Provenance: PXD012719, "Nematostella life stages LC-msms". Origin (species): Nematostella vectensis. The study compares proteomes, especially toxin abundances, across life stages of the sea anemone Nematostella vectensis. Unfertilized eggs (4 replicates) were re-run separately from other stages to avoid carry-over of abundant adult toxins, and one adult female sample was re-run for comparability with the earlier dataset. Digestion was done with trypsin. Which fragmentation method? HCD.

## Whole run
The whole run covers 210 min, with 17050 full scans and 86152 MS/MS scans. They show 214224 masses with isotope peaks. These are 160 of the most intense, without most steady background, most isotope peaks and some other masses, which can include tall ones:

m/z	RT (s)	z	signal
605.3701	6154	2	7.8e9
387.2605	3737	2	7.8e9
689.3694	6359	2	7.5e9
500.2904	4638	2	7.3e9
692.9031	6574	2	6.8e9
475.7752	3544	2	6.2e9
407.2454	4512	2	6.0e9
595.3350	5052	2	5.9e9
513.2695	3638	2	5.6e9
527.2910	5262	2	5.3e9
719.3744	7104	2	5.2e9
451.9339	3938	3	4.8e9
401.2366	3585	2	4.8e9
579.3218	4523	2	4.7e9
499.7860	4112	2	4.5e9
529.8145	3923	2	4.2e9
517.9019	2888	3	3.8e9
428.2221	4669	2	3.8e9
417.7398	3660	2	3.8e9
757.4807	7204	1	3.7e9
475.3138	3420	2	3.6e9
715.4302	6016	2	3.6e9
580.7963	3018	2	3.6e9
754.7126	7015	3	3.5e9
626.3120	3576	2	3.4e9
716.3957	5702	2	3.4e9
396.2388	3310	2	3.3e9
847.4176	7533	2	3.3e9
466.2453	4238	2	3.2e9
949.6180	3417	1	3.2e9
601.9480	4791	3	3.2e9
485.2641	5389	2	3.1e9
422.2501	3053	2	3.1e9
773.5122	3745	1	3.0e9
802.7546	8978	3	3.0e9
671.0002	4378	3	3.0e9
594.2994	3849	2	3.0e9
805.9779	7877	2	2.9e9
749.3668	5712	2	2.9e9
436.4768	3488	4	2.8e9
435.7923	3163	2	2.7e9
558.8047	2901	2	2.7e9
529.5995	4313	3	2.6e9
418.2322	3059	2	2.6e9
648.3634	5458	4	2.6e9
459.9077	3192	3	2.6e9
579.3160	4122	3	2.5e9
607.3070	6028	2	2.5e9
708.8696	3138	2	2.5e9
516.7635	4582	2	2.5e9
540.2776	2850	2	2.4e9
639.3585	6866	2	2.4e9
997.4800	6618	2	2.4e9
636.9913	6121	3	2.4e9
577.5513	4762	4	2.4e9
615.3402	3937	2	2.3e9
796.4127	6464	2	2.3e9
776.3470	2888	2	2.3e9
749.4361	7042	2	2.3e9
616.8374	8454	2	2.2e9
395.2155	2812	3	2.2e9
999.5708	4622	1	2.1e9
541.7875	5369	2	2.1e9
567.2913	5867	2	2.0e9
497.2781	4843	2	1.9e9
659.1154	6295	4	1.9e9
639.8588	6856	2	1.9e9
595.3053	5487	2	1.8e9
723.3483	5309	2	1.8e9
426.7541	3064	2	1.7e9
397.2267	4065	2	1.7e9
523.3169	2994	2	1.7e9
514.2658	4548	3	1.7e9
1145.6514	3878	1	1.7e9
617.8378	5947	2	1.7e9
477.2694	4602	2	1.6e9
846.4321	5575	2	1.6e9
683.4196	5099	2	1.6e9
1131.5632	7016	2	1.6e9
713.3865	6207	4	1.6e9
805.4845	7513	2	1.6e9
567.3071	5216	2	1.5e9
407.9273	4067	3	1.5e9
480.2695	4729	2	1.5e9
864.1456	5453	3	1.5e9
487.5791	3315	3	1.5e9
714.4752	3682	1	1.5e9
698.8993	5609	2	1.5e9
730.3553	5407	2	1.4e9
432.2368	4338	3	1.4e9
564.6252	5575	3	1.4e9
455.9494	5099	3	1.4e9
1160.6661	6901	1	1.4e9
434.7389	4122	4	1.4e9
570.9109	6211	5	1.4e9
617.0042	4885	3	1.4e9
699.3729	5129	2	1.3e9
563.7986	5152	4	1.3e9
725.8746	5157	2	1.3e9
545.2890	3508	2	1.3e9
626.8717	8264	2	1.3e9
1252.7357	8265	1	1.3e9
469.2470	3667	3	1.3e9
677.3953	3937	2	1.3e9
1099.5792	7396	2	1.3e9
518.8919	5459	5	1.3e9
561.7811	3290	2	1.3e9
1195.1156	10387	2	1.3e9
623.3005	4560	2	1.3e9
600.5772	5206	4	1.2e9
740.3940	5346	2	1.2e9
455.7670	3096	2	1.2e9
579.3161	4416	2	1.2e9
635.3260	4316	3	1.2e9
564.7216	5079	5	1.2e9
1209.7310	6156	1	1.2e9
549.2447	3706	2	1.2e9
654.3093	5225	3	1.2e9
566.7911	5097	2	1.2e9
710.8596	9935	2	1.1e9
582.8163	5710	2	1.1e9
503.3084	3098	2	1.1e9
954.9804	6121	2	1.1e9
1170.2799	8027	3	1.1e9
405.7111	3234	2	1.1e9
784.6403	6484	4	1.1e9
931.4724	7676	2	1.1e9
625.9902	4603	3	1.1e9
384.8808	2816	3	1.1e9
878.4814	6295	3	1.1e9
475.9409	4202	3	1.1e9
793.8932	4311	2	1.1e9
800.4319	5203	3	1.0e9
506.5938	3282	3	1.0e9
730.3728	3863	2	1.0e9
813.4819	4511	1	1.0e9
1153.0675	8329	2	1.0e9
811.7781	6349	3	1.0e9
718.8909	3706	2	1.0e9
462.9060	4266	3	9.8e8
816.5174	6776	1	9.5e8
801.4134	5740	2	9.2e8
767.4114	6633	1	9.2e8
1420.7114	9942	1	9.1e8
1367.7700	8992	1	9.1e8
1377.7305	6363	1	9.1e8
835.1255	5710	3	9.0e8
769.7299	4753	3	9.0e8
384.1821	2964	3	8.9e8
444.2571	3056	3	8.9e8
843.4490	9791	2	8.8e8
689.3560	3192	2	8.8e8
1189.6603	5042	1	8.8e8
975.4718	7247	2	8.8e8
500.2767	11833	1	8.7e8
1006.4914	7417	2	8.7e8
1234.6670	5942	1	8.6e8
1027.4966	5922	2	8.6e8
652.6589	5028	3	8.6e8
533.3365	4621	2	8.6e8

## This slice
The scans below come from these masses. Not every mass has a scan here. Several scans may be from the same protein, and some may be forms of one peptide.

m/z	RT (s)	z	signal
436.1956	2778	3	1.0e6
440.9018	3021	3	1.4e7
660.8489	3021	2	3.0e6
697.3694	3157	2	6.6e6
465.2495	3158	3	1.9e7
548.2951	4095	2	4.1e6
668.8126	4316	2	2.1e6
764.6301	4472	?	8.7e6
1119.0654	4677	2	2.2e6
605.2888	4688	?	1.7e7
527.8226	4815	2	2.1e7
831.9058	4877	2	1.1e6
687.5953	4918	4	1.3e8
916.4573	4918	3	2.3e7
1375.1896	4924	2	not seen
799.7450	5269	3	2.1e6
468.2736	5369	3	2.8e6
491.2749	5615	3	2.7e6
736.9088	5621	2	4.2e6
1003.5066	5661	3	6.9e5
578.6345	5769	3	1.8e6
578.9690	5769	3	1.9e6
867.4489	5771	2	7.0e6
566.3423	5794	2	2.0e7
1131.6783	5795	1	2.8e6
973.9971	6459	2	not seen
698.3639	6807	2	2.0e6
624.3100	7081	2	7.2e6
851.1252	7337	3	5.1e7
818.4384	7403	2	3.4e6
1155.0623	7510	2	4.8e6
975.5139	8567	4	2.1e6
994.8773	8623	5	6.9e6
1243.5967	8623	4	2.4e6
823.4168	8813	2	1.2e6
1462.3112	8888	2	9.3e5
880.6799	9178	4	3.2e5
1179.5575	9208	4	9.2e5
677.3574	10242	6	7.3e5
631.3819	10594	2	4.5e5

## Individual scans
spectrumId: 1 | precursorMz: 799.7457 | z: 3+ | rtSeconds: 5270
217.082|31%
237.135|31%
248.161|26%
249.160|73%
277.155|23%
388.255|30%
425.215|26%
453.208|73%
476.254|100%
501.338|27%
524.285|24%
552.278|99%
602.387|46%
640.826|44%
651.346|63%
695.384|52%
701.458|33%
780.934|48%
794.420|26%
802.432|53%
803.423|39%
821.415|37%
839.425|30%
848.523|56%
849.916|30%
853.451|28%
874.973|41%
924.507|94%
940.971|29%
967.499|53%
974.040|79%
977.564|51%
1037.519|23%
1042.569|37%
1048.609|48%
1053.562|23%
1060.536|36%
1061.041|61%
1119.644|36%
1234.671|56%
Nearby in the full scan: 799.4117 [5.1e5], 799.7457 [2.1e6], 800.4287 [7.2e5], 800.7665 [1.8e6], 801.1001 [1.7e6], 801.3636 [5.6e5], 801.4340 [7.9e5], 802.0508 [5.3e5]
Ion assignments: 248.161 = y2, 476.254 = y4, 802.432 = y14++, 967.499 = y18++, 1060.536 = y19++, 277.155 = b2, 249.160 = a2, 1061.041 = y19++ M+1
Possible identities: {"LYWGTATTGRPHVAYFVPMTK picked at isotope +1": 0.80, "something unlisted": 0.20}
Protein: Tyrosine--tRNA ligase (NEMVEDRAFT_v1g217910, A7SV20), if the peptide is right

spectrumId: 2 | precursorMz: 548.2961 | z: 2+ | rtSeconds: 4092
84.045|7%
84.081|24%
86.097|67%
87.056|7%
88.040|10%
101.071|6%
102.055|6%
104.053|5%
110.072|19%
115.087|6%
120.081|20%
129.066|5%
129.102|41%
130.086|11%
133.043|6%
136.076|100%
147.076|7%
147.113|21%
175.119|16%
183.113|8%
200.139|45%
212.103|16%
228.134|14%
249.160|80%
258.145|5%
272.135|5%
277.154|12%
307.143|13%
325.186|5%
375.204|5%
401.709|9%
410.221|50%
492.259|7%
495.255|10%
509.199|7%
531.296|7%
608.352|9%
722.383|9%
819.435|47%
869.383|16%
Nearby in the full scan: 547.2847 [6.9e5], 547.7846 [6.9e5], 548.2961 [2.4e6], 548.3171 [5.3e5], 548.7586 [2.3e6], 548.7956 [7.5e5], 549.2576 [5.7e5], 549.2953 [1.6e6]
Ion assignments: 147.113 = y1, 495.255 = y4, 722.383 = y6, 819.435 = y7, 410.221 = y7++, 277.154 = b2, 129.102 = y1-H2O, 130.086 = y1-NH3, 258.145 = y2-NH3, 401.709 = y7-NH3++, 249.160 = a2, 200.139 = internal NL-CO, 212.103 = internal PN, 228.134 = internal NL, 325.186 = internal LPN, 84.045 = Imm-Q-NH3, 84.081 = Imm-K-NH3, 86.097 = Imm-L/I, 87.056 = Imm-N, 101.071 = Imm-Q, 136.076 = Imm-Y
Possible identities: {"YLPNLGYQK": 0.99}
Protein: Tyrosine--tRNA ligase (NEMVEDRAFT_v1g217910, A7SV20)

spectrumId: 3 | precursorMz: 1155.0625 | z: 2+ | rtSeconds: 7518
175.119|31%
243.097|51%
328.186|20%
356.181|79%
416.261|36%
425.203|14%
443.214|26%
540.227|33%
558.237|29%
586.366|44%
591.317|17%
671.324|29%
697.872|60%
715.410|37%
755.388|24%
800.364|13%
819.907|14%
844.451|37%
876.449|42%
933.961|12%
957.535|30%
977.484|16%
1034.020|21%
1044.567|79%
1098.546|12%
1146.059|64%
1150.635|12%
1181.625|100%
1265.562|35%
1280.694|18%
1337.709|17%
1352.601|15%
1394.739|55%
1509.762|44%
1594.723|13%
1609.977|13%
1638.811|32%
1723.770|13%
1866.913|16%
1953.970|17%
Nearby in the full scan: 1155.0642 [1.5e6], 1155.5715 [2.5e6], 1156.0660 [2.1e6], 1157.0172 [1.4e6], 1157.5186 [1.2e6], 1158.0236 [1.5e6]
Ion assignments: 175.119 = y1, 416.261 = y3, 586.366 = y5, 715.410 = y6, 844.451 = y7, 957.535 = y8, 1044.567 = y9, 1265.562 = b12, 1352.601 = b13, 1594.723 = b15, 1723.770 = b16, 1146.059 = precursor-H2O++
Possible identities: {"SELSDLEDGGVYSLEEGIQIR": 0.90}
Protein: trans-L-3-hydroxyproline dehydratase (NEMVEDRAFT_v1g231235, A7SZV9)

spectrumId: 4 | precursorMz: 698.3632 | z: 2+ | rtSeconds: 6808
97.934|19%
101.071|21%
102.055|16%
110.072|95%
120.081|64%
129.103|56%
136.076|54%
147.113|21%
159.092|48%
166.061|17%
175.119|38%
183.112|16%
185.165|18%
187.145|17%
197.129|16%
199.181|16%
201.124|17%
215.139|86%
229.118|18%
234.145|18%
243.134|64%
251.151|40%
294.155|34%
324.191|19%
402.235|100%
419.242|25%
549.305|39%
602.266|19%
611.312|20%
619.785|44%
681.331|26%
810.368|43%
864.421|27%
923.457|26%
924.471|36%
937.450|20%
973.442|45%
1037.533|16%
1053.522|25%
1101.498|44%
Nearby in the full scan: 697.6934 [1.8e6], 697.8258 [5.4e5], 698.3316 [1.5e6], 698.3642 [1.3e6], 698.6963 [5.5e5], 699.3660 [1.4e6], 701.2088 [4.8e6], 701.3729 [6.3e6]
Ion assignments: 147.113 = y1, 234.145 = y2, 402.235 = y4, 549.305 = y5, 1053.522 = y9, 243.134 = b2, 129.103 = y1-H2O, 324.191 = b3-H2O, 102.055 = a1, 215.139 = a2, 120.081 = Imm-F
Possible identities: {"ELVEDFIFPASK picked at isotope +1": 0.99}
Protein: ubiquitinyl hydrolase 1 (NEMVEDRAFT_v1g172156, A7SMM5)

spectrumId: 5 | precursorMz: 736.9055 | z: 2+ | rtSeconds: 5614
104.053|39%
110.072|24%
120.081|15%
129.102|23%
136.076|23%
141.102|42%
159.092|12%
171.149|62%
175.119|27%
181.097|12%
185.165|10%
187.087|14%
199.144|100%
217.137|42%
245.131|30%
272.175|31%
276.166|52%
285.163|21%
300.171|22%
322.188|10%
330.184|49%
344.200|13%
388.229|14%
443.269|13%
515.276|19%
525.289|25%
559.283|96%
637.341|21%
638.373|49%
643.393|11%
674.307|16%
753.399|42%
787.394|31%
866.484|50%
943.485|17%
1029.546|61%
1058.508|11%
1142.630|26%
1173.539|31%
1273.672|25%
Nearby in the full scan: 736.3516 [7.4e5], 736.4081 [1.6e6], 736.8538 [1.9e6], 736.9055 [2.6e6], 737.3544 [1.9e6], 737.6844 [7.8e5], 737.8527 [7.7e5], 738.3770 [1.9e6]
Ion assignments: 175.119 = y1, 388.229 = y3, 525.289 = y4, 638.373 = y5, 753.399 = y6, 866.484 = y7, 1029.546 = y8, 515.276 = y8++, 1142.630 = y9, 1273.672 = y10, 637.341 = y10++, 199.144 = b2, 330.184 = b3, 443.269 = b4, 171.149 = a2, 217.137 = internal ML-CO, 245.131 = internal ML, 344.200 = internal VML, 104.053 = Imm-M, 110.072 = Imm-H, 136.076 = Imm-Y
Possible identities: {"VVMLYLDLHNVR picked at isotope +1": 0.99}
Protein: Aspartate--tRNA ligase, cytoplasmic (NEMVEDRAFT_v1g205625, A7S265)

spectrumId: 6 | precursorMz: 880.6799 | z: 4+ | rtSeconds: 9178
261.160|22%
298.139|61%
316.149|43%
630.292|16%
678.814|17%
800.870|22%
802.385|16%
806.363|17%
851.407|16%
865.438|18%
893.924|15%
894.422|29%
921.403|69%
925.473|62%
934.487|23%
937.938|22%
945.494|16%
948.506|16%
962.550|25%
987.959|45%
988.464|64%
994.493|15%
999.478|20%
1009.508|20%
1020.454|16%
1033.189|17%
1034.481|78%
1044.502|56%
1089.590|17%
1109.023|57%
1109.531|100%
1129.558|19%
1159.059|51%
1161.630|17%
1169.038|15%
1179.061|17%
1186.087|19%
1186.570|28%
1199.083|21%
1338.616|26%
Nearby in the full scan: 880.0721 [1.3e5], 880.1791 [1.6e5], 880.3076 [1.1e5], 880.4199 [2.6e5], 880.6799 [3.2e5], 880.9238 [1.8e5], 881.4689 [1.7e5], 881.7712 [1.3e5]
Ion assignments: 806.363 = y7, 921.403 = y8, 1034.481 = y9, 261.160 = b2, 925.473 = b16++, 1129.558 = b19++, 1186.570 = b20++, 1109.023 = y19-H2O++, 1109.531 = y19-NH3++
Possible identities: {"FLGEPVN(+0.98)LREQHDALEFFNNLLDNLDEGMK picked at isotope +1": 0.40, "FLGEPVNLREQ(+0.98)HDALEFFNNLLDNLDEGMK picked at isotope +1": 0.10, "FLGEPVNLREQHDALEFFN(+0.98)NLLDNLDEGMK picked at isotope +1": 0.05, "something unlisted": 0.45}
Protein: ubiquitinyl hydrolase 1 (NEMVEDRAFT_v1g172156, A7SMM5), if the peptide is right

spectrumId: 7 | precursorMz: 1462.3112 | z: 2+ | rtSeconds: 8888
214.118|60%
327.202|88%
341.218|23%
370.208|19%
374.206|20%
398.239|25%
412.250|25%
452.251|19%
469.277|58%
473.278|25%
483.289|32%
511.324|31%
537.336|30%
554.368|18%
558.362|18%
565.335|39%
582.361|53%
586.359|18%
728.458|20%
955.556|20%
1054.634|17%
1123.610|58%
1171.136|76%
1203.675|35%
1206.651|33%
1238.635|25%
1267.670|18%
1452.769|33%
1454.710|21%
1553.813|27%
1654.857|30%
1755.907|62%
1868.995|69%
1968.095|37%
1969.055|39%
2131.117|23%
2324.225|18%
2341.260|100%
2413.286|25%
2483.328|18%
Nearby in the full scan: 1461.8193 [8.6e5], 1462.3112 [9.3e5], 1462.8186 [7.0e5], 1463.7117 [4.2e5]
Ion assignments: 558.362 = y5, 728.458 = y7, 1123.610 = y10, 1238.635 = y11, 1452.769 = y13, 1553.813 = y14, 1654.857 = y15, 1755.907 = y16, 1868.995 = y17, 2131.117 = y19, 2341.260 = y21, 1171.136 = y21++, 1206.651 = y22++, 2483.328 = y23, 214.118 = b2, 327.202 = b3, 511.324 = b5, 582.361 = b6, 955.556 = b9, 1054.634 = b10, 2324.225 = y21-NH3, 565.335 = b6-NH3, 554.368 = a6, 341.218 = internal NLI, 374.206 = internal PLY, 473.278 = internal PLYV, 586.359 = internal PLYVI
Possible identities: {"VNLIAAPLYVITTTTLDHEEGLNALIK picked at isotope +1": 0.99}
Protein: Eukaryotic translation initiation factor 2 subunit 1 (NEMVEDRAFT_v1g185797, A7S534)

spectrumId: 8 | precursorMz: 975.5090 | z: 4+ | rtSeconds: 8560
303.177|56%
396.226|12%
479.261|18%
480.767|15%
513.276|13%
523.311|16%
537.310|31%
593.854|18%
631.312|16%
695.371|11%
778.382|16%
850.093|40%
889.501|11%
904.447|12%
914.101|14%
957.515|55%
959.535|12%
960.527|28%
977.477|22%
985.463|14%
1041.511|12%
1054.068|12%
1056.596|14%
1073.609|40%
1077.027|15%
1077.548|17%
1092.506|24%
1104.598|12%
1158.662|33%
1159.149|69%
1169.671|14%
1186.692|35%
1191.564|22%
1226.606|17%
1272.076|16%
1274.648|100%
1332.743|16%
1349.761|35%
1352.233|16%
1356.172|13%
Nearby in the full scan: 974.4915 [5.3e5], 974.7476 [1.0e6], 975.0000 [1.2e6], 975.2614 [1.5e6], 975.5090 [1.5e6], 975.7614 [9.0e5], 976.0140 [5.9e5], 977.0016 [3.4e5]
Ion assignments: 303.177 = y2, 631.312 = y6, 778.382 = y7, 977.477 = y9, 1092.506 = y10, 1191.564 = y11, 1041.511 = y18++, 1077.027 = y19++, 1274.648 = y23++, 850.093 = y23+++, 1356.172 = y24++, 904.447 = y24+++, 960.527 = b9, 480.767 = b9++, 1073.609 = b10, 537.310 = b10++, 1186.692 = b11, 593.854 = b11++, 1349.761 = b12, 1169.671 = b11-NH3, 1332.743 = b12-NH3, 396.226 = internal PGLQ
Possible identities: {"QVQHPLLSGLLYPGLQALDEEYLKVDAQFGGVDQR picked at isotope +2": 0.90}
Protein: Tyrosine--tRNA ligase (NEMVEDRAFT_v1g217910, A7SV20)

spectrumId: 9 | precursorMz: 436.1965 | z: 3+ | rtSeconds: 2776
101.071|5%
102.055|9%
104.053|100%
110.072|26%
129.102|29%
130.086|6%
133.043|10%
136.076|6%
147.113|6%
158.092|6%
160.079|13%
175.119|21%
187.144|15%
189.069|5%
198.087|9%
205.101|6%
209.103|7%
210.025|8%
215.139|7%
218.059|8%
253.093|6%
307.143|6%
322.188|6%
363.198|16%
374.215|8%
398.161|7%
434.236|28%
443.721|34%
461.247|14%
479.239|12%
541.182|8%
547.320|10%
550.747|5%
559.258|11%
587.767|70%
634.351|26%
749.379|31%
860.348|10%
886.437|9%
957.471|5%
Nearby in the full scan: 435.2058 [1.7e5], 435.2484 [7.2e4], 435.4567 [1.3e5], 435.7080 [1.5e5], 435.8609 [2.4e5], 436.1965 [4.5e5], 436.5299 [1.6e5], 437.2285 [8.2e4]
Ion assignments: 147.113 = y1, 307.143 = y2, 860.348 = y7, 129.102 = y1-H2O, 130.086 = y1-NH3, 205.101 = a2, 102.055 = Imm-E, 104.053 = Imm-M, 110.072 = Imm-H, 133.043 = Imm-C(cam)
Possible identities: {"MTTIATEHDC(+57.02)K": 0.65, "something unlisted": 0.35}
Protein: Tyrosine--tRNA ligase (NEMVEDRAFT_v1g217910, A7SV20), if the peptide is right

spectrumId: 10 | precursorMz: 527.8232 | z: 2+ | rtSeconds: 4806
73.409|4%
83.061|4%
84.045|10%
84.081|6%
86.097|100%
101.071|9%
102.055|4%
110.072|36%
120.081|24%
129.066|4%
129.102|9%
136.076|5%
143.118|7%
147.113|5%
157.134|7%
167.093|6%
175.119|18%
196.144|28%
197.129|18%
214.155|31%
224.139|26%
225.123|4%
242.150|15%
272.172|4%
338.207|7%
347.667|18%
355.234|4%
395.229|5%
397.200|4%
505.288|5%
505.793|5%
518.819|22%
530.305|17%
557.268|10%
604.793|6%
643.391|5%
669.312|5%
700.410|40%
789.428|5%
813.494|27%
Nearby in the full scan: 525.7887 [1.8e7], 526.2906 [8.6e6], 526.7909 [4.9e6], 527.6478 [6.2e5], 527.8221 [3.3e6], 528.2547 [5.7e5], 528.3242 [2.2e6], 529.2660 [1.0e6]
Ion assignments: 175.119 = y1, 530.305 = y4, 643.391 = y5, 700.410 = y6, 813.494 = y7, 242.150 = b2, 355.234 = b3, 224.139 = b2-H2O, 225.123 = b2-NH3, 338.207 = b3-NH3, 395.229 = b4-NH3, 101.071 = a1, 214.155 = a2, 518.819 = precursor-H2O++, 84.045 = Imm-Q-NH3, 86.097 = Imm-L/I
Possible identities: {"QLIGLNQLR": 0.99}
Protein: trans-L-3-hydroxyproline dehydratase (NEMVEDRAFT_v1g231235, A7SZV9)

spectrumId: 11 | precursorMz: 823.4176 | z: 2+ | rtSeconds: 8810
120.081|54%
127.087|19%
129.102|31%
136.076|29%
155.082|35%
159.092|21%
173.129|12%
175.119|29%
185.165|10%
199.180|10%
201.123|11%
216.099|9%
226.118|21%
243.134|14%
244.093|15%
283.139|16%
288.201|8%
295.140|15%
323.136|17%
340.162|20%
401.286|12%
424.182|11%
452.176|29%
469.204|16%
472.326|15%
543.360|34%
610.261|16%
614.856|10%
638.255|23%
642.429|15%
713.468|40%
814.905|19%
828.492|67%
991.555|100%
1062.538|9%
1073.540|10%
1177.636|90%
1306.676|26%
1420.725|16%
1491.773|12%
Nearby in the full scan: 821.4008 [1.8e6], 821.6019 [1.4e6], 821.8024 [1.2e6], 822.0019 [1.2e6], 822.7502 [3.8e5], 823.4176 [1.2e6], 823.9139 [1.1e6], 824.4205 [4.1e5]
Ion assignments: 175.119 = y1, 288.201 = y2, 401.286 = y3, 472.326 = y4, 543.360 = y5, 642.429 = y6, 713.468 = y7, 828.492 = y8, 991.555 = y9, 1177.636 = y10, 1306.676 = y11, 1420.725 = y12, 1491.773 = y13, 155.082 = b2, 226.118 = b3, 340.162 = b4, 469.204 = b5, 323.136 = b4-NH3, 452.176 = b5-NH3, 638.255 = b6-NH3, 127.087 = a2, 814.905 = precursor-NH3++, 216.099 = internal NE-CO, 244.093 = internal NE, 283.139 = internal PAN, 136.076 = Imm-Y, 159.092 = Imm-W
Possible identities: {"GPANEWYDAVAALLR": 0.99}
Protein: ubiquitinyl hydrolase 1 (NEMVEDRAFT_v1g172156, A7SMM5)

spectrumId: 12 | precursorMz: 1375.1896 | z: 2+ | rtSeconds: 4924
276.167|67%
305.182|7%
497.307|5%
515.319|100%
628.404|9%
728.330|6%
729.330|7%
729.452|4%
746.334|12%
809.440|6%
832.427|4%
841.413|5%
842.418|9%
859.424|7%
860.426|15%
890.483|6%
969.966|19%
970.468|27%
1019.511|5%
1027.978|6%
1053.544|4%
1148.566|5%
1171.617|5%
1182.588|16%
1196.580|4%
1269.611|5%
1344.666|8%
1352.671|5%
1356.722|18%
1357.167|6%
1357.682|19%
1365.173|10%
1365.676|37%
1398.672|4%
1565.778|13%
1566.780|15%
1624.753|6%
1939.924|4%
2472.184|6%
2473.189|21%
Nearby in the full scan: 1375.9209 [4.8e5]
Ion assignments: 276.167 = y2, 1053.544 = y9, 1182.588 = y10, 1398.672 = y12, 1624.753 = y14, 969.966 = y17++, 809.440 = b7, 1565.778 = b14, 2472.184 = b22, 1365.173 = precursor-H2O++, 1365.676 = precursor-NH3++, 970.468 = y17++ M+1, 1566.780 = b14 M+1, 2473.189 = b22 M+1
Possible identities: {"LPLQIEDASRPETDELAHVNQDTR picked at isotope +2": 0.90}
Protein: Aspartate--tRNA ligase, cytoplasmic (NEMVEDRAFT_v1g205625, A7S265)

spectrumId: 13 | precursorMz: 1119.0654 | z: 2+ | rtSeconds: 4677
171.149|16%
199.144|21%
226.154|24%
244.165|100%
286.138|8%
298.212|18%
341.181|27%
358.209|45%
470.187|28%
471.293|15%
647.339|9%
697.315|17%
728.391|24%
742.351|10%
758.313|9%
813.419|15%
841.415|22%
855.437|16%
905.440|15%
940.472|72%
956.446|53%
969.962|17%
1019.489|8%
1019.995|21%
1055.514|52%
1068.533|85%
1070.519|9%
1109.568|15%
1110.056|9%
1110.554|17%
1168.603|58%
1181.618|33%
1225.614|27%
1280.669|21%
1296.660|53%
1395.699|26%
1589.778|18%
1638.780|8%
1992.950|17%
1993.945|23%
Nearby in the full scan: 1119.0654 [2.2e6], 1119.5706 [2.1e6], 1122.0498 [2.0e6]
Ion assignments: 244.165 = y2, 358.209 = y3, 471.293 = y4, 728.391 = y6, 940.472 = y8, 1068.533 = y10, 1181.618 = y11, 1280.669 = y12, 1395.699 = y13, 1589.778 = y15, 905.440 = y17++, 969.962 = y18++, 1019.489 = y19++, 199.144 = b2, 298.212 = b3, 647.339 = b6, 841.415 = b8, 956.446 = b9, 1055.514 = b10, 1168.603 = b11, 1225.614 = b12, 1296.660 = b13, 1992.950 = b19, 226.154 = y2-H2O, 341.181 = y3-NH3, 171.149 = a2, 813.419 = a8, 1109.568 = precursor-H2O++, 1110.056 = precursor-NH3++, 286.138 = internal VEG, 470.187 = internal PDEQ, 697.315 = internal PDEQLN, 1019.995 = y19++ M+1, 1110.554 = precursor-NH3++ M+1, 1993.945 = b19 M+1
Possible identities: {"VVVEGYGHDVIGAPDEQLNPK picked at isotope +1": 0.99}
Protein: Tyrosine--tRNA ligase (NEMVEDRAFT_v1g217910, A7SV20)

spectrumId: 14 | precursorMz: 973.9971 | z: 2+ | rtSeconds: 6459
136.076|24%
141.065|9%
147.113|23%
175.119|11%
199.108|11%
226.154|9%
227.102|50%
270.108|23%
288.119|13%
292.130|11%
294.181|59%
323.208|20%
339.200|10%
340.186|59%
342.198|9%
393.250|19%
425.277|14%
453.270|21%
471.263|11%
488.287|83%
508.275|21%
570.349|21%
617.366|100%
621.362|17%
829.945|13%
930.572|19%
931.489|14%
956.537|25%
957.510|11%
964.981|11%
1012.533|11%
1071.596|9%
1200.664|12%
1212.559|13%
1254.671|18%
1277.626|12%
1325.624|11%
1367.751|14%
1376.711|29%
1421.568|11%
Ion assignments: 147.113 = y1, 294.181 = y2, 393.250 = y3, 508.275 = y4, 621.362 = y5, 1012.533 = y8, 1254.671 = y10, 1367.751 = y11, 829.945 = y13++, 288.119 = b3, 1212.559 = b10, 1325.624 = b11, 141.065 = b2-H2O, 270.108 = b3-H2O, 964.981 = precursor-NH3++, 136.076 = Imm-Y
Possible identities: {"GTEYQLNKDYILDVFK picked at isotope +1": 0.99}
Protein: Tyrosine--tRNA ligase (NEMVEDRAFT_v1g217910, A7SV20)

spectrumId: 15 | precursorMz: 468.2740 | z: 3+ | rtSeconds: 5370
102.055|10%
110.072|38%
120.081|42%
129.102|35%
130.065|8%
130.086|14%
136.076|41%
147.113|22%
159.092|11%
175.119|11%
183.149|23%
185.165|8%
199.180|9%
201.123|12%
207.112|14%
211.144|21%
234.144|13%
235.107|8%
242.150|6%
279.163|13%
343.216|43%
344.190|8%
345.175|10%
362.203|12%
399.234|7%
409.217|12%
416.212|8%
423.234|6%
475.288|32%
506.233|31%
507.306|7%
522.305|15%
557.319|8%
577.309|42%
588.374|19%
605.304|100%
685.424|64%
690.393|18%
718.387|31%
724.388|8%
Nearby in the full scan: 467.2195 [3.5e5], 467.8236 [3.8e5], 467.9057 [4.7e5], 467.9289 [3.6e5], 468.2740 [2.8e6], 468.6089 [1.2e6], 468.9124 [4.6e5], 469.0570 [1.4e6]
Ion assignments: 147.113 = y1, 234.144 = y2, 362.203 = y3, 475.288 = y4, 588.374 = y5, 685.424 = y6, 343.216 = y6++, 506.233 = b4, 605.304 = b5, 718.387 = b6, 129.102 = y1-H2O, 130.086 = y1-NH3, 344.190 = y3-H2O, 345.175 = y3-NH3, 577.309 = a5, 690.393 = a6, 183.149 = internal LP-CO, 207.112 = internal YA-CO, 211.144 = internal LP, 235.107 = internal YA, 242.150 = internal LQ, 136.076 = Imm-Y
Possible identities: {"DRYAVLPLLQSK": 0.99}
Protein: Aspartate--tRNA ligase, cytoplasmic (NEMVEDRAFT_v1g205625, A7S265)

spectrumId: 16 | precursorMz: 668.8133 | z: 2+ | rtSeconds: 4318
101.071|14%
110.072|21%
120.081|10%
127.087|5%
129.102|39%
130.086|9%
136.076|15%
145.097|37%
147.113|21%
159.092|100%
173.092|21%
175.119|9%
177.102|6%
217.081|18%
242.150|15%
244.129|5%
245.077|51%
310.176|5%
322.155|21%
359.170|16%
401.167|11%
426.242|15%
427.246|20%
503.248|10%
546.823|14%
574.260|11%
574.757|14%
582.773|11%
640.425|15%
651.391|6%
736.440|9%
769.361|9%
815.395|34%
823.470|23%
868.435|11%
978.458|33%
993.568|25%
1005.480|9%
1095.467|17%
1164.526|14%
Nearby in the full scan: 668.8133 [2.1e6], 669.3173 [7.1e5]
Ion assignments: 147.113 = y1, 310.176 = y2, 815.395 = y6, 978.458 = y7, 1164.526 = y8, 582.773 = y8++, 173.092 = b2, 359.170 = b3, 129.102 = y1-H2O, 130.086 = y1-NH3, 574.260 = y8-NH3++, 145.097 = a2, 244.129 = internal DK, 120.081 = Imm-F, 136.076 = Imm-Y, 159.092 = Imm-W, 574.757 = y8-NH3++ M+1
Possible identities: {"TAWYFDDKYK": 0.99}
Protein: Eukaryotic translation initiation factor 2 subunit 1 (NEMVEDRAFT_v1g185797, A7S534)

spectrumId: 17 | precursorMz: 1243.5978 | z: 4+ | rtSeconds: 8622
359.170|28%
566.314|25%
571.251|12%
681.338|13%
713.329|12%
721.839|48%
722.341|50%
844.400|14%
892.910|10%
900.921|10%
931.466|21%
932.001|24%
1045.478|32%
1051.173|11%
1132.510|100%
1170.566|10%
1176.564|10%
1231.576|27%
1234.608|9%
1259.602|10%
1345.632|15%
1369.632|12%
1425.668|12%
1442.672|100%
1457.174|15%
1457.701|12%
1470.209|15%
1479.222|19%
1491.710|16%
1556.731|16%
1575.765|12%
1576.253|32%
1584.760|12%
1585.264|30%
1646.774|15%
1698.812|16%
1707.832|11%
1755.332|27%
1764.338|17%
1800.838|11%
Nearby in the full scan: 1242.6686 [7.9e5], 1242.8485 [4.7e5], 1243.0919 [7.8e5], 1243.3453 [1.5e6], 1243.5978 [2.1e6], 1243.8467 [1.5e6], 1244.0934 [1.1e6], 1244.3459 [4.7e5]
Ion assignments: 566.314 = y4, 681.338 = y5, 844.400 = y6, 1132.510 = y9, 1231.576 = y10, 1442.672 = y12, 721.839 = y12++, 1800.838 = y15, 900.921 = y15++, 1584.760 = b25++, 713.329 = y12-NH3++, 1369.632 = b11-NH3, 1470.209 = b23-NH3++, 1575.765 = b25-H2O++, 1576.253 = b25-NH3++, 1755.332 = b28-NH3++, 359.170 = internal PFN, 571.251 = internal PDPFN, 722.341 = y12++ M+1, 1585.264 = b25++ M+1
Possible identities: {"QKYDTDFFILDKYPLC(+57.02)IRPFYTMPDPFNPNVSNSYDMFIR picked at isotope +3": 0.80, "Q(+0.98)KYDTDFFILDKYPLC(+57.02)IRPFYTMPDPFNPNVSNSYDMFIR picked at isotope +2": 0.05}
Deamidation and a 13C precursor both add about 1 Da.
Protein: Aspartate--tRNA ligase, cytoplasmic (NEMVEDRAFT_v1g205625, A7S265)

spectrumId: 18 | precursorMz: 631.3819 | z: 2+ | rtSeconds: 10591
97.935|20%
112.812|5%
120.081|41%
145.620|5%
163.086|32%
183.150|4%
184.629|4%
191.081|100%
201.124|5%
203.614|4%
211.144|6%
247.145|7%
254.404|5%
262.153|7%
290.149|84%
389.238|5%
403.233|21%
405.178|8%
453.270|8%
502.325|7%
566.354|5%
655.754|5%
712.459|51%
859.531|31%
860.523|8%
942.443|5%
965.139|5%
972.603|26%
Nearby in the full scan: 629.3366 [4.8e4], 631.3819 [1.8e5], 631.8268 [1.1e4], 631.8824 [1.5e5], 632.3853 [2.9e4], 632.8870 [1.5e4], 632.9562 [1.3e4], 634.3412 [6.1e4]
Ion assignments: 389.238 = y3, 502.325 = y4, 712.459 = y6, 859.531 = y7, 972.603 = y8, 191.081 = b1, 290.149 = b2, 403.233 = b3, 163.086 = a1, 262.153 = a2, 183.150 = internal PI-CO, 211.144 = internal PI, 453.270 = internal PILE, 566.354 = internal PILEL, 120.081 = Imm-F
Possible identities: {"(+43.01)-FVLFPILELK": 0.90}
Protein: Tyrosine--tRNA ligase (NEMVEDRAFT_v1g217910, A7SV20)

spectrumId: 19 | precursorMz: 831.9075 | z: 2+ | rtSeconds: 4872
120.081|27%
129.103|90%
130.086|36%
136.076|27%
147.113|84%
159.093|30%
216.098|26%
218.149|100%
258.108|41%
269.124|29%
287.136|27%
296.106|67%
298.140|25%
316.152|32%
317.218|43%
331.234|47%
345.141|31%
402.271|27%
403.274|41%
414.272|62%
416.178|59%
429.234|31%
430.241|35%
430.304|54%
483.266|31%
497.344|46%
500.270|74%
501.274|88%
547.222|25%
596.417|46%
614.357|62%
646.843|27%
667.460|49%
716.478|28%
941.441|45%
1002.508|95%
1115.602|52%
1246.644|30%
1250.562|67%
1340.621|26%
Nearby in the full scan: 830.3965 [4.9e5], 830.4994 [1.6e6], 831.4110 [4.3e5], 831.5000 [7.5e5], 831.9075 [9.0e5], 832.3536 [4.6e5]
Ion assignments: 147.113 = y1, 218.149 = y2, 317.218 = y3, 430.304 = y4, 1002.508 = y9, 1115.602 = y10, 1246.644 = y11, 287.136 = b3, 416.178 = b4, 547.222 = b5, 129.103 = y1-H2O, 130.086 = y1-NH3, 269.124 = b3-H2O, 345.141 = internal SQE
Possible identities: {"ASQEMLDQDDVLVAK picked at isotope +1": 0.99}
Protein: ubiquitinyl hydrolase 1 (NEMVEDRAFT_v1g172156, A7SMM5)

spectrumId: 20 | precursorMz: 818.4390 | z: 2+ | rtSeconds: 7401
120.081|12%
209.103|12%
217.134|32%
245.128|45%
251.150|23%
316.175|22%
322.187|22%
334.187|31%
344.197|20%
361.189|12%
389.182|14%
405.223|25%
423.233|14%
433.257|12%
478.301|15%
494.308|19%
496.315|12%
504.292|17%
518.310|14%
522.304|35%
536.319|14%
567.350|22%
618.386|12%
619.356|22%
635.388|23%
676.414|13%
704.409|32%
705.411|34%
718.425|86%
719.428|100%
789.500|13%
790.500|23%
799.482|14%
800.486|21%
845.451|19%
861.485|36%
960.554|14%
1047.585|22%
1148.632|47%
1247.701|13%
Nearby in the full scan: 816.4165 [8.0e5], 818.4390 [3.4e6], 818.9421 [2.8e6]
Ion assignments: 861.485 = y8, 960.554 = y9, 1047.585 = y10, 1148.632 = y11, 1247.701 = y12, 389.182 = b4, 361.189 = a4, 120.081 = Imm-F
Possible identities: {"GSPFVTSVGQITAMLK": 0.90}
Protein: Tyrosine--tRNA ligase (NEMVEDRAFT_v1g217910, A7SV20)

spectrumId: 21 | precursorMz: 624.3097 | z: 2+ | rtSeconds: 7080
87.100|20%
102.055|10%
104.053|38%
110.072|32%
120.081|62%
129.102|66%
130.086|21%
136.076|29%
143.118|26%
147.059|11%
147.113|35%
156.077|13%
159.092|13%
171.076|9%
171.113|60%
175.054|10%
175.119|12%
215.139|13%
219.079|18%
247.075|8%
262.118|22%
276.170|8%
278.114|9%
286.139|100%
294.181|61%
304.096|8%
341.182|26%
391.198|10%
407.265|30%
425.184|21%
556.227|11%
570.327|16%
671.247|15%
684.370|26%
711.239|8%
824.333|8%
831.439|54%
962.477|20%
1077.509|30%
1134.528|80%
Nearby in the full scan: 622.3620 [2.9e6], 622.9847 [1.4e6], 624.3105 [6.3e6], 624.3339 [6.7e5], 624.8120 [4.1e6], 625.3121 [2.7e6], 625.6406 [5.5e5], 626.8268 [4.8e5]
Ion assignments: 147.113 = y1, 294.181 = y2, 407.265 = y3, 570.327 = y4, 684.370 = y5, 831.439 = y6, 962.477 = y7, 1077.509 = y8, 1134.528 = y9, 171.113 = b2, 286.139 = b3, 129.102 = y1-H2O, 130.086 = y1-NH3, 276.170 = y2-H2O, 824.333 = b7-NH3, 143.118 = a2, 219.079 = internal DM-CO, 247.075 = internal DM, 262.118 = internal FN, 278.114 = internal NY, 304.096 = internal GDM, 391.198 = internal NYI, 425.184 = internal FNY, 104.053 = Imm-M, 120.081 = Imm-F, 136.076 = Imm-Y
Possible identities: {"IGDMFNYIFK": 0.99}
Protein: Aspartate--tRNA ligase, cytoplasmic (NEMVEDRAFT_v1g205625, A7S265)

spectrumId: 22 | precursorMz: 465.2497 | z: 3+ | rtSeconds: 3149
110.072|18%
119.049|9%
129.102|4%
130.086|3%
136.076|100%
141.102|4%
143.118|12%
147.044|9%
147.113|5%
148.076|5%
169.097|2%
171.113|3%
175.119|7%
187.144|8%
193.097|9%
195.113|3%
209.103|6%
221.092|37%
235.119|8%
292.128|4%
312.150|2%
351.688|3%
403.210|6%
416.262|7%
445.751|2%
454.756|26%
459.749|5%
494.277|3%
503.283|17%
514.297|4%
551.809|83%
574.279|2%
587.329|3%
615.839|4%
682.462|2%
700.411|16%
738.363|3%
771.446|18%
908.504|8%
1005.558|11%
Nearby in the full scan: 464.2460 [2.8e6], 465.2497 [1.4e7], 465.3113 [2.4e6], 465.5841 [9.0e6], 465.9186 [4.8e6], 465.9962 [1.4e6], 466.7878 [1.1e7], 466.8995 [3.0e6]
Ion assignments: 175.119 = y1, 416.262 = y4, 700.411 = y8, 771.446 = y9, 908.504 = y10, 454.756 = y10++, 1005.558 = y11, 503.283 = y11++, 551.809 = y12++, 587.329 = y13++, 615.839 = y14++, 221.092 = b2, 292.128 = b3, 312.150 = b6++, 193.097 = a2, 141.102 = internal AP-CO, 143.118 = internal GI-CO, 169.097 = internal AP, 171.113 = internal GI, 195.113 = internal PP, 209.103 = internal HA, 235.119 = internal PH, 403.210 = internal APPH, 110.072 = Imm-H, 136.076 = Imm-Y
Possible identities: {"YGAPPHAGGGIGLAR": 0.99}
Protein: Aspartate--tRNA ligase, cytoplasmic (NEMVEDRAFT_v1g205625, A7S265)

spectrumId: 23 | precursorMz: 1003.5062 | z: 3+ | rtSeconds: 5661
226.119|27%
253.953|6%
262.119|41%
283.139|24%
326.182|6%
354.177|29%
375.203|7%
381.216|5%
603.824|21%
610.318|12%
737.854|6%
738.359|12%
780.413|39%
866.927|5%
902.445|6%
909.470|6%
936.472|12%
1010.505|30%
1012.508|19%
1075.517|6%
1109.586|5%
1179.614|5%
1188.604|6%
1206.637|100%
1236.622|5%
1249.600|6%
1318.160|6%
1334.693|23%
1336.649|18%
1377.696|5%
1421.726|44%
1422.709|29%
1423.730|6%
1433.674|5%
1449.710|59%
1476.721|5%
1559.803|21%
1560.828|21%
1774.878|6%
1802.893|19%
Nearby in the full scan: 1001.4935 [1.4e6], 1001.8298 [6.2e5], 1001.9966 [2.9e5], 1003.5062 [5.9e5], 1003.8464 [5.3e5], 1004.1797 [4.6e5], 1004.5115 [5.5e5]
Ion assignments: 381.216 = y3, 610.318 = y5, 780.413 = y7, 909.470 = y8, 1010.505 = y9, 1109.586 = y10, 1206.637 = y11, 603.824 = y11++, 1334.693 = y13, 1559.803 = y15, 262.119 = b2, 375.203 = b3, 936.472 = b8, 1249.600 = b11, 1336.649 = b12, 1449.710 = b13, 1802.893 = b17, 1422.709 = b27-H2O++, 1421.726 = a13, 1774.878 = a17, 226.119 = internal PQ, 283.139 = internal PQG, 354.177 = internal PQGA
Possible identities: {"FNIYNGARPSESLPQGAPVTEGITQYAK": 0.99}
Protein: ubiquitinyl hydrolase 1 (NEMVEDRAFT_v1g172156, A7SMM5)

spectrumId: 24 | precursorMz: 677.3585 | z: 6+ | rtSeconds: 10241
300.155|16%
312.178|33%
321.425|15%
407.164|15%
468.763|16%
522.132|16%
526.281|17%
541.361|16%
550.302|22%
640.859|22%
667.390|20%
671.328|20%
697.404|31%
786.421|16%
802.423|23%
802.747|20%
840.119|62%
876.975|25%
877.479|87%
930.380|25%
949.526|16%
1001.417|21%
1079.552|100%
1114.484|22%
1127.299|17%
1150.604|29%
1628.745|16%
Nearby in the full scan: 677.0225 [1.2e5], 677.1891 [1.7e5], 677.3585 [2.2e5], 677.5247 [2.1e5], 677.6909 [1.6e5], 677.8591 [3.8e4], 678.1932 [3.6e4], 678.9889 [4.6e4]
Ion assignments: 312.178 = y2, 667.390 = y5, 1079.552 = y8, 1150.604 = y9, 877.479 = y22+++, 300.155 = b3, 1114.484 = b10, 802.423 = y13-NH3++
Possible identities: {"IADFLHAGC(+57.02)EVTILLADLHAYLDNLKAPWELLEHR picked at isotope +2": 0.55, "something unlisted": 0.45}
Protein: Tyrosine--tRNA ligase (NEMVEDRAFT_v1g217910, A7SV20), if the peptide is right

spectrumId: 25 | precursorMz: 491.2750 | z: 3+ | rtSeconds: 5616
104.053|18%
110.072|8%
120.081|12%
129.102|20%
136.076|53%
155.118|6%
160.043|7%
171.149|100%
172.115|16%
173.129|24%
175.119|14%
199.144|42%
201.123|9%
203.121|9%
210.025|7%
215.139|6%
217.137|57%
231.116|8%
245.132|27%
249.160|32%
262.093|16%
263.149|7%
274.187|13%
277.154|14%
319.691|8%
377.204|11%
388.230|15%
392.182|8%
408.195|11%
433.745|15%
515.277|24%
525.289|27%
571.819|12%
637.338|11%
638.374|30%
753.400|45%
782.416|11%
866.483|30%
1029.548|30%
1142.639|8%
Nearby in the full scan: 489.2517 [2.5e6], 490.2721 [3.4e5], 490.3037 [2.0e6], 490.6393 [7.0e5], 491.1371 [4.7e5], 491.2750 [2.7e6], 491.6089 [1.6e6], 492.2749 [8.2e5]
Ion assignments: 175.119 = y1, 274.187 = y2, 388.230 = y3, 525.289 = y4, 263.149 = y4++, 638.374 = y5, 319.691 = y5++, 753.400 = y6, 377.204 = y6++, 866.483 = y7, 433.745 = y7++, 1029.548 = y8, 515.277 = y8++, 1142.639 = y9, 571.819 = y9++, 637.338 = y10++, 199.144 = b2, 171.149 = a2, 203.121 = internal VM-CO, 217.137 = internal ML-CO, 231.116 = internal VM, 245.132 = internal ML, 249.160 = internal LY-CO, 277.154 = internal LY, 392.182 = internal YLD, 408.195 = internal MLY, 104.053 = Imm-M, 110.072 = Imm-H, 136.076 = Imm-Y
Possible identities: {"VVMLYLDLHNVR": 0.99}
Protein: Aspartate--tRNA ligase, cytoplasmic (NEMVEDRAFT_v1g205625, A7S265)

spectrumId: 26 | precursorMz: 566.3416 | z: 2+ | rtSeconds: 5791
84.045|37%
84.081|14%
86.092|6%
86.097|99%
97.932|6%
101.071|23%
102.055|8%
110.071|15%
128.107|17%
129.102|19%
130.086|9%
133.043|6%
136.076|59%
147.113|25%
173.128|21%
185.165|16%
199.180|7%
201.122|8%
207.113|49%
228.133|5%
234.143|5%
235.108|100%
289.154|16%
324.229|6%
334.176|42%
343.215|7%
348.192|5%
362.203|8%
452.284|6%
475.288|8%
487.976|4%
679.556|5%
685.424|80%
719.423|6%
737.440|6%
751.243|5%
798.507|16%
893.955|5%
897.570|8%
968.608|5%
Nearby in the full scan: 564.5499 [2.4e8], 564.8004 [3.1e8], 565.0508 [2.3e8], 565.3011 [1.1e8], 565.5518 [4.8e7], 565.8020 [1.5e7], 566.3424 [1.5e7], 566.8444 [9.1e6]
Compared with scan 15, this peptide measures about 271.13 Da lighter. Recurring here: scan 15's y1, y2, y3, y4, y6 and y6++. Moved by the same mass: that scan's b4 to 235.108 (b2 here), b5 to 334.176 (b3 here).
Ion assignments: 147.113 = y1, 234.143 = y2, 362.203 = y3, 475.288 = y4, 685.424 = y6, 343.215 = y6++, 798.507 = y7, 897.570 = y8, 968.608 = y9, 235.108 = b2, 334.176 = b3, 129.102 = y1-H2O, 130.086 = y1-NH3, 207.113 = a2, 324.229 = internal LPL, 452.284 = internal PLLQ, 84.045 = Imm-Q-NH3, 84.081 = Imm-K-NH3, 86.097 = Imm-L/I, 101.071 = Imm-Q, 136.076 = Imm-Y
Possible identities: {"YAVLPLLQSK": 0.99}
Protein: Aspartate--tRNA ligase, cytoplasmic (NEMVEDRAFT_v1g205625, A7S265)

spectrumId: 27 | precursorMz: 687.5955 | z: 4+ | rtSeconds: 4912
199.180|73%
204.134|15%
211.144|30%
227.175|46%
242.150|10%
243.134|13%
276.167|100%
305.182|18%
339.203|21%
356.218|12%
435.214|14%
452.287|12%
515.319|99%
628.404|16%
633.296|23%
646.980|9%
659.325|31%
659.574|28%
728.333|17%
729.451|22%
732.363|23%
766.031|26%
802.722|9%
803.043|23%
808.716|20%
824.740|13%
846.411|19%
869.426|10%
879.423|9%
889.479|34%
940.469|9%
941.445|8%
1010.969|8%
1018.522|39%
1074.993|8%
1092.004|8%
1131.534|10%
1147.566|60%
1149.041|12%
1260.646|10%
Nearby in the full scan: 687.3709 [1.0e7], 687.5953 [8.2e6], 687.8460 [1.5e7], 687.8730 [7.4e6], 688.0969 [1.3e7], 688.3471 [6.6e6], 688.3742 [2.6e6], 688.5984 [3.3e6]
Ion assignments: 276.167 = y2, 633.296 = y5, 732.363 = y6, 869.426 = y7, 435.214 = y7++, 940.469 = y8, 646.980 = y17+++, 1092.004 = y19++, 728.333 = y19+++, 766.031 = y20+++, 808.716 = y21+++, 846.411 = y22+++, 659.325 = y23++++, 211.144 = b2, 452.287 = b4, 824.740 = b22+++, 339.203 = internal PLQ, 659.574 = y23++++ M+1
Possible identities: {"LPLQIEDASRPETDELAHVNQDTR": 0.90}
Protein: Aspartate--tRNA ligase, cytoplasmic (NEMVEDRAFT_v1g205625, A7S265)

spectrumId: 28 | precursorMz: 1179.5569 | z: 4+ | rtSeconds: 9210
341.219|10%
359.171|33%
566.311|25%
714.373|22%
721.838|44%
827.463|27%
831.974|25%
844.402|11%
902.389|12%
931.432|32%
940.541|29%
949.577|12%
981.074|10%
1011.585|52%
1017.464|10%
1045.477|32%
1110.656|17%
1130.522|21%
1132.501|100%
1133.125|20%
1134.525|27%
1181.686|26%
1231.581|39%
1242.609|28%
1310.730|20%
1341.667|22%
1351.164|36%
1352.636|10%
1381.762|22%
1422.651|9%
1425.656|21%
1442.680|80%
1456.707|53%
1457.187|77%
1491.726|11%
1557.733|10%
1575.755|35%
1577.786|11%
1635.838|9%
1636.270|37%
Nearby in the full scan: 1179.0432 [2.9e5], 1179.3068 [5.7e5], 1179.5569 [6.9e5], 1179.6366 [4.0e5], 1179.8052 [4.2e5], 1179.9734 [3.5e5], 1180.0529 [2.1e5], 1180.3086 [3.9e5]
Ion assignments: 566.311 = y4, 844.402 = y6, 931.432 = y7, 1045.477 = y8, 1132.501 = y9, 1231.581 = y10, 1442.680 = y12, 721.838 = y12++, 902.389 = b7, 1130.522 = b9, 1456.707 = b23++, 1425.656 = y12-NH3, 1341.667 = b21-H2O++, 359.171 = internal PFN
Possible identities: {"YDTDFFILDKYPLC(+57.02)IRPFYTMPDPFNPNVSNSYDMFIR picked at isotope +3": 0.70, "YDTDFFILDKYPLC(+57.02)IRPFYTMPDPFN(+0.98)PNVSNSYDMFIR picked at isotope +2": 0.15}
Deamidation and a 13C precursor both add about 1 Da.
Protein: Aspartate--tRNA ligase, cytoplasmic (NEMVEDRAFT_v1g205625, A7S265)

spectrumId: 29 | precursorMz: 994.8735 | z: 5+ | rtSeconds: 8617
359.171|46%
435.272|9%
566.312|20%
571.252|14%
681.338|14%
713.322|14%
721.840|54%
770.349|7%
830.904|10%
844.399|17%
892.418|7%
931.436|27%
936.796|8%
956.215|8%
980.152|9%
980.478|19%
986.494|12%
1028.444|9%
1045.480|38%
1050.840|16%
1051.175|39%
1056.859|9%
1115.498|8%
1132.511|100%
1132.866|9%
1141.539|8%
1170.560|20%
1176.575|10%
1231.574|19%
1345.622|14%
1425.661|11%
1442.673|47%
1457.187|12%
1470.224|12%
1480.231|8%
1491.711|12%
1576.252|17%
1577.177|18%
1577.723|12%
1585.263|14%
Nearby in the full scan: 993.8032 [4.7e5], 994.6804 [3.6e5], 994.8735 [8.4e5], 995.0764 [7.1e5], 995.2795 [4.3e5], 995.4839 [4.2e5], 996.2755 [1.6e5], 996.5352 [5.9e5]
Ion assignments: 435.272 = y3, 566.312 = y4, 681.338 = y5, 844.399 = y6, 931.436 = y7, 1045.480 = y8, 1132.511 = y9, 1231.574 = y10, 1345.622 = y11, 1442.673 = y12, 721.840 = y12++, 1585.263 = b25++, 1176.575 = b28+++, 1425.661 = y12-NH3, 713.322 = y12-NH3++, 770.349 = y13-NH3++, 892.418 = y15-NH3++, 1028.444 = b8-H2O, 830.904 = b13-H2O++, 1470.224 = b23-H2O++, 1576.252 = b25-H2O++, 359.171 = internal PFN, 571.252 = internal PDPFN
Possible identities: {"Q(+0.98)KYDTDFFILDKYPLC(+57.02)IRPFYTMPDPFNPNVSNSYDMFIR picked at isotope +1": 0.50, "QKYDTDFFILDKYPLC(+57.02)IRPFYTMPDPFNPNVSNSYDMFIR picked at isotope +2": 0.25, "QKYDTDFFILDKYPLC(+57.02)IRPFYTMPDPFN(+0.98)PNVSNSYDMFIR picked at isotope +1": 0.15}
Deamidation and a 13C precursor both add about 1 Da.
Protein: Aspartate--tRNA ligase, cytoplasmic (NEMVEDRAFT_v1g205625, A7S265)

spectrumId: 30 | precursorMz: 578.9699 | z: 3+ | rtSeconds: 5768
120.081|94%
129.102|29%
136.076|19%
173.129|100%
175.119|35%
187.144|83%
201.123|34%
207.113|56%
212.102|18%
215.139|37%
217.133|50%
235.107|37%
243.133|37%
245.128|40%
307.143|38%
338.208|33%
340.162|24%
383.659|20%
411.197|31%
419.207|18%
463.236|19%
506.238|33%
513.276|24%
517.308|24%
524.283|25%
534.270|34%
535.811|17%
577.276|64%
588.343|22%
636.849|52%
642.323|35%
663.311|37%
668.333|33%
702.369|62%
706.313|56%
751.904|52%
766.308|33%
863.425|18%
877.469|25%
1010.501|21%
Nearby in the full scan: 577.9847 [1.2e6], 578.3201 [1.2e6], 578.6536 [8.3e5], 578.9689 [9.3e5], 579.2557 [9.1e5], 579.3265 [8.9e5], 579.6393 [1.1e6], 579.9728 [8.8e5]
Ion assignments: 307.143 = y2, 463.236 = y4, 534.270 = y5, 663.311 = y6, 863.425 = y8, 1010.501 = y9, 201.123 = b2, 129.102 = y1-H2O, 173.129 = a2, 340.162 = internal PNQ, 411.197 = internal PNQA, 524.283 = internal PNQAI, 120.081 = Imm-F
Possible identities: {"TVPNQAIFSIEAGVC(+57.02)K picked at isotope +1": 0.90}
Protein: Aspartate--tRNA ligase, cytoplasmic (NEMVEDRAFT_v1g205625, A7S265)

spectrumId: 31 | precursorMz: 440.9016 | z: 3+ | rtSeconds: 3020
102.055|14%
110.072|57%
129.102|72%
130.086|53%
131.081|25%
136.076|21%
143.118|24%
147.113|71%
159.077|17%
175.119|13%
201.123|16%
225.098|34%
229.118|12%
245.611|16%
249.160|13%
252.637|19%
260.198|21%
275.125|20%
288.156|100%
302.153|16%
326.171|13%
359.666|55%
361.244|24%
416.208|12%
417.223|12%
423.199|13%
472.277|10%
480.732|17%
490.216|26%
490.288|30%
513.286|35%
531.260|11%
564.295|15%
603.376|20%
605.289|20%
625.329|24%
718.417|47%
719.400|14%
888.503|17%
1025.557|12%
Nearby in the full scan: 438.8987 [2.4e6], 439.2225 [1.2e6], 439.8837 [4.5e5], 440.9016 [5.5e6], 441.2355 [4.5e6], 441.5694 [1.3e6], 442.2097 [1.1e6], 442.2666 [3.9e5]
Ion assignments: 147.113 = y1, 260.198 = y2, 361.244 = y3, 490.288 = y4, 603.376 = y5, 888.503 = y8, 1025.557 = y9, 513.286 = y9++, 625.329 = y11++, 417.223 = y11+++, 159.077 = b2, 490.216 = b5, 245.611 = b5++, 302.153 = b6++, 359.666 = b7++, 416.208 = b8++, 480.732 = b9++, 531.260 = b10++, 129.102 = y1-H2O, 130.086 = y1-NH3, 472.277 = y4-H2O, 131.081 = a2, 201.123 = internal ID-CO, 225.098 = internal SH, 229.118 = internal ID, 275.125 = internal HH, 423.199 = internal HGID, 102.055 = Imm-E, 110.072 = Imm-H
Possible identities: {"ASHHGIDLETIK": 0.99}
Protein: Aspartate--tRNA ligase, cytoplasmic (NEMVEDRAFT_v1g205625, A7S265)

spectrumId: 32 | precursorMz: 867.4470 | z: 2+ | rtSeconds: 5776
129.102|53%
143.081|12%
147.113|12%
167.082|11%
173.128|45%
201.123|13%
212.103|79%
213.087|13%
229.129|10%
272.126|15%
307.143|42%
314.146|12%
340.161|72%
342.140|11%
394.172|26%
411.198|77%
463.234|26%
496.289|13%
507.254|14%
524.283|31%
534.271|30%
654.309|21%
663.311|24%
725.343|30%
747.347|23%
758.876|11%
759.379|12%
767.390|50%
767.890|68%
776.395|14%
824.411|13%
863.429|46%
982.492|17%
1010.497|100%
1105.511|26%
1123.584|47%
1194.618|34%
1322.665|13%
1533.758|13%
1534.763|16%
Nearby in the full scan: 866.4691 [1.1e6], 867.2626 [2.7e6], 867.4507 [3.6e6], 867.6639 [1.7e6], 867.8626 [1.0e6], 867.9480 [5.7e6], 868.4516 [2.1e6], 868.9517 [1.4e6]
Ion assignments: 147.113 = y1, 307.143 = y2, 463.234 = y4, 534.271 = y5, 663.311 = y6, 776.395 = y7, 863.429 = y8, 1010.497 = y9, 1123.584 = y10, 1194.618 = y11, 1322.665 = y12, 1533.758 = y14, 767.390 = y14++, 201.123 = b2, 129.102 = y1-H2O, 758.876 = y14-NH3++, 173.128 = a2, 212.103 = internal PN, 314.146 = internal NQA, 340.161 = internal PNQ, 411.198 = internal PNQA, 524.283 = internal PNQAI, 759.379 = y14-NH3++ M+1, 767.890 = y14++ M+1, 1534.763 = y14 M+1
Possible identities: {"TVPNQAIFSIEAGVC(+57.02)K": 0.99}
Protein: Aspartate--tRNA ligase, cytoplasmic (NEMVEDRAFT_v1g205625, A7S265)

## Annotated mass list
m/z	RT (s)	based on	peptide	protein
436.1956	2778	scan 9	MTTIATEHDC(+57.02)K (uncertain)	Tyrosine--tRNA ligase (A7SV20), if the peptide is right
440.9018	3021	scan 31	ASHHGIDLETIK	Aspartate--tRNA ligase, cytoplasmic (A7S265)
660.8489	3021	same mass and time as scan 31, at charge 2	ASHHGIDLETIK	Aspartate--tRNA ligase, cytoplasmic (A7S265)
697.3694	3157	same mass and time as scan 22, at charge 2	YGAPPHAGGGIGLAR	Aspartate--tRNA ligase, cytoplasmic (A7S265)
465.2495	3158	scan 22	YGAPPHAGGGIGLAR	Aspartate--tRNA ligase, cytoplasmic (A7S265)
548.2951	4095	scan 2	YLPNLGYQK	Tyrosine--tRNA ligase (A7SV20)
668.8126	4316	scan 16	TAWYFDDKYK	Eukaryotic translation initiation factor 2 subunit 1 (A7S534)
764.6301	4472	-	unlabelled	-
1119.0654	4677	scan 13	VVVEGYGHDVIGAPDEQLNPK picked at isotope +1	Tyrosine--tRNA ligase (A7SV20)
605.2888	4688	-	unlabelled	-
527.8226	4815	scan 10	QLIGLNQLR	trans-L-3-hydroxyproline dehydratase (A7SZV9)
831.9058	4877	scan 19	ASQEMLDQDDVLVAK picked at isotope +1	ubiquitinyl hydrolase 1 (A7SMM5)
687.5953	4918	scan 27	LPLQIEDASRPETDELAHVNQDTR	Aspartate--tRNA ligase, cytoplasmic (A7S265)
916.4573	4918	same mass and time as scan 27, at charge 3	LPLQIEDASRPETDELAHVNQDTR	Aspartate--tRNA ligase, cytoplasmic (A7S265)
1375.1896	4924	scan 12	LPLQIEDASRPETDELAHVNQDTR picked at isotope +2	Aspartate--tRNA ligase, cytoplasmic (A7S265)
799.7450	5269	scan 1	LYWGTATTGRPHVAYFVPMTK picked at isotope +1 (uncertain)	Tyrosine--tRNA ligase (A7SV20), if the peptide is right
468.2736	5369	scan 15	DRYAVLPLLQSK	Aspartate--tRNA ligase, cytoplasmic (A7S265)
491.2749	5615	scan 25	VVMLYLDLHNVR	Aspartate--tRNA ligase, cytoplasmic (A7S265)
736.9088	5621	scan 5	VVMLYLDLHNVR picked at isotope +1	Aspartate--tRNA ligase, cytoplasmic (A7S265)
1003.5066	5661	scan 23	FNIYNGARPSESLPQGAPVTEGITQYAK	ubiquitinyl hydrolase 1 (A7SMM5)
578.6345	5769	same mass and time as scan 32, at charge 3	TVPNQAIFSIEAGVC(+57.02)K	Aspartate--tRNA ligase, cytoplasmic (A7S265)
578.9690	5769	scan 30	TVPNQAIFSIEAGVC(+57.02)K picked at isotope +1	Aspartate--tRNA ligase, cytoplasmic (A7S265)
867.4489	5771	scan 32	TVPNQAIFSIEAGVC(+57.02)K	Aspartate--tRNA ligase, cytoplasmic (A7S265)
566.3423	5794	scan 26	YAVLPLLQSK	Aspartate--tRNA ligase, cytoplasmic (A7S265)
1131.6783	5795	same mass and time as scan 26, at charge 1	YAVLPLLQSK	Aspartate--tRNA ligase, cytoplasmic (A7S265)
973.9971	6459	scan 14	GTEYQLNKDYILDVFK picked at isotope +1	Tyrosine--tRNA ligase (A7SV20)
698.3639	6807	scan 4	ELVEDFIFPASK picked at isotope +1	ubiquitinyl hydrolase 1 (A7SMM5)
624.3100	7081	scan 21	IGDMFNYIFK	Aspartate--tRNA ligase, cytoplasmic (A7S265)
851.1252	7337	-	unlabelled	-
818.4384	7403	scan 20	GSPFVTSVGQITAMLK	Tyrosine--tRNA ligase (A7SV20)
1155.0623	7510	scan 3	SELSDLEDGGVYSLEEGIQIR	trans-L-3-hydroxyproline dehydratase (A7SZV9)
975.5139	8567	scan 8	QVQHPLLSGLLYPGLQALDEEYLKVDAQFGGVDQR picked at isotope +2	Tyrosine--tRNA ligase (A7SV20)
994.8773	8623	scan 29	Q(+0.98)KYDTDFFILDKYPLC(+57.02)IRPFYTMPDPFNPNVSNSYDMFIR picked at isotope +1 (uncertain)	Aspartate--tRNA ligase, cytoplasmic (A7S265)
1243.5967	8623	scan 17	QKYDTDFFILDKYPLC(+57.02)IRPFYTMPDPFNPNVSNSYDMFIR picked at isotope +3 (uncertain)	Aspartate--tRNA ligase, cytoplasmic (A7S265)
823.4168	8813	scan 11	GPANEWYDAVAALLR	ubiquitinyl hydrolase 1 (A7SMM5)
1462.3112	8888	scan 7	VNLIAAPLYVITTTTLDHEEGLNALIK picked at isotope +1	Eukaryotic translation initiation factor 2 subunit 1 (A7S534)
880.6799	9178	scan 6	FLGEPVN(+0.98)LREQHDALEFFNNLLDNLDEGMK picked at isotope +1 (only a guess)	ubiquitinyl hydrolase 1 (A7SMM5), if the peptide is right
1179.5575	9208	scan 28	YDTDFFILDKYPLC(+57.02)IRPFYTMPDPFNPNVSNSYDMFIR picked at isotope +3 (uncertain)	Aspartate--tRNA ligase, cytoplasmic (A7S265)
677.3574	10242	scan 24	IADFLHAGC(+57.02)EVTILLADLHAYLDNLKAPWELLEHR picked at isotope +2 (uncertain)	Tyrosine--tRNA ligase (A7SV20), if the peptide is right
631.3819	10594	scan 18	(+43.01)-FVLFPILELK	Tyrosine--tRNA ligase (A7SV20)

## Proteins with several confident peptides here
- Scans 2, 8, 13, 14, 18 and 20: 6 peptides of Tyrosine--tRNA ligase (NEMVEDRAFT_v1g217910, A7SV20). These scans cover residues 125-140, 160-194, 203-211, 271-280, 477-497 and 520-535 of its 540 residues. Scans 1, 9 and 24 may belong here too.
- Scans 3 and 10: 2 peptides of trans-L-3-hydroxyproline dehydratase (NEMVEDRAFT_v1g231235, A7SZV9). These scans cover residues 2-22 and 293-301 of its 358 residues.
- Scans 4, 11, 19 and 23: 4 peptides of ubiquitinyl hydrolase 1 (NEMVEDRAFT_v1g172156, A7SMM5). These scans cover residues 185-212, 1278-1292, 1470-1481 and 2077-2091 of its 2489 residues. Scan 6 may belong here too.
- Scans 5, 12, 15, 17, 21, 22, 25, 26, 27, 28, 29, 30, 31 and 32: 10 peptides of Aspartate--tRNA ligase, cytoplasmic (NEMVEDRAFT_v1g205625, A7S265). These scans cover residues 36-47, 161-184, 194-209, 311-320, 387-426, 447-458 and 466-492 of its 506 residues.
- Scans 7 and 16: 2 peptides of Eukaryotic translation initiation factor 2 subunit 1 (NEMVEDRAFT_v1g185797, A7S534). These scans cover residues 132-141 and 224-250 of its 313 residues.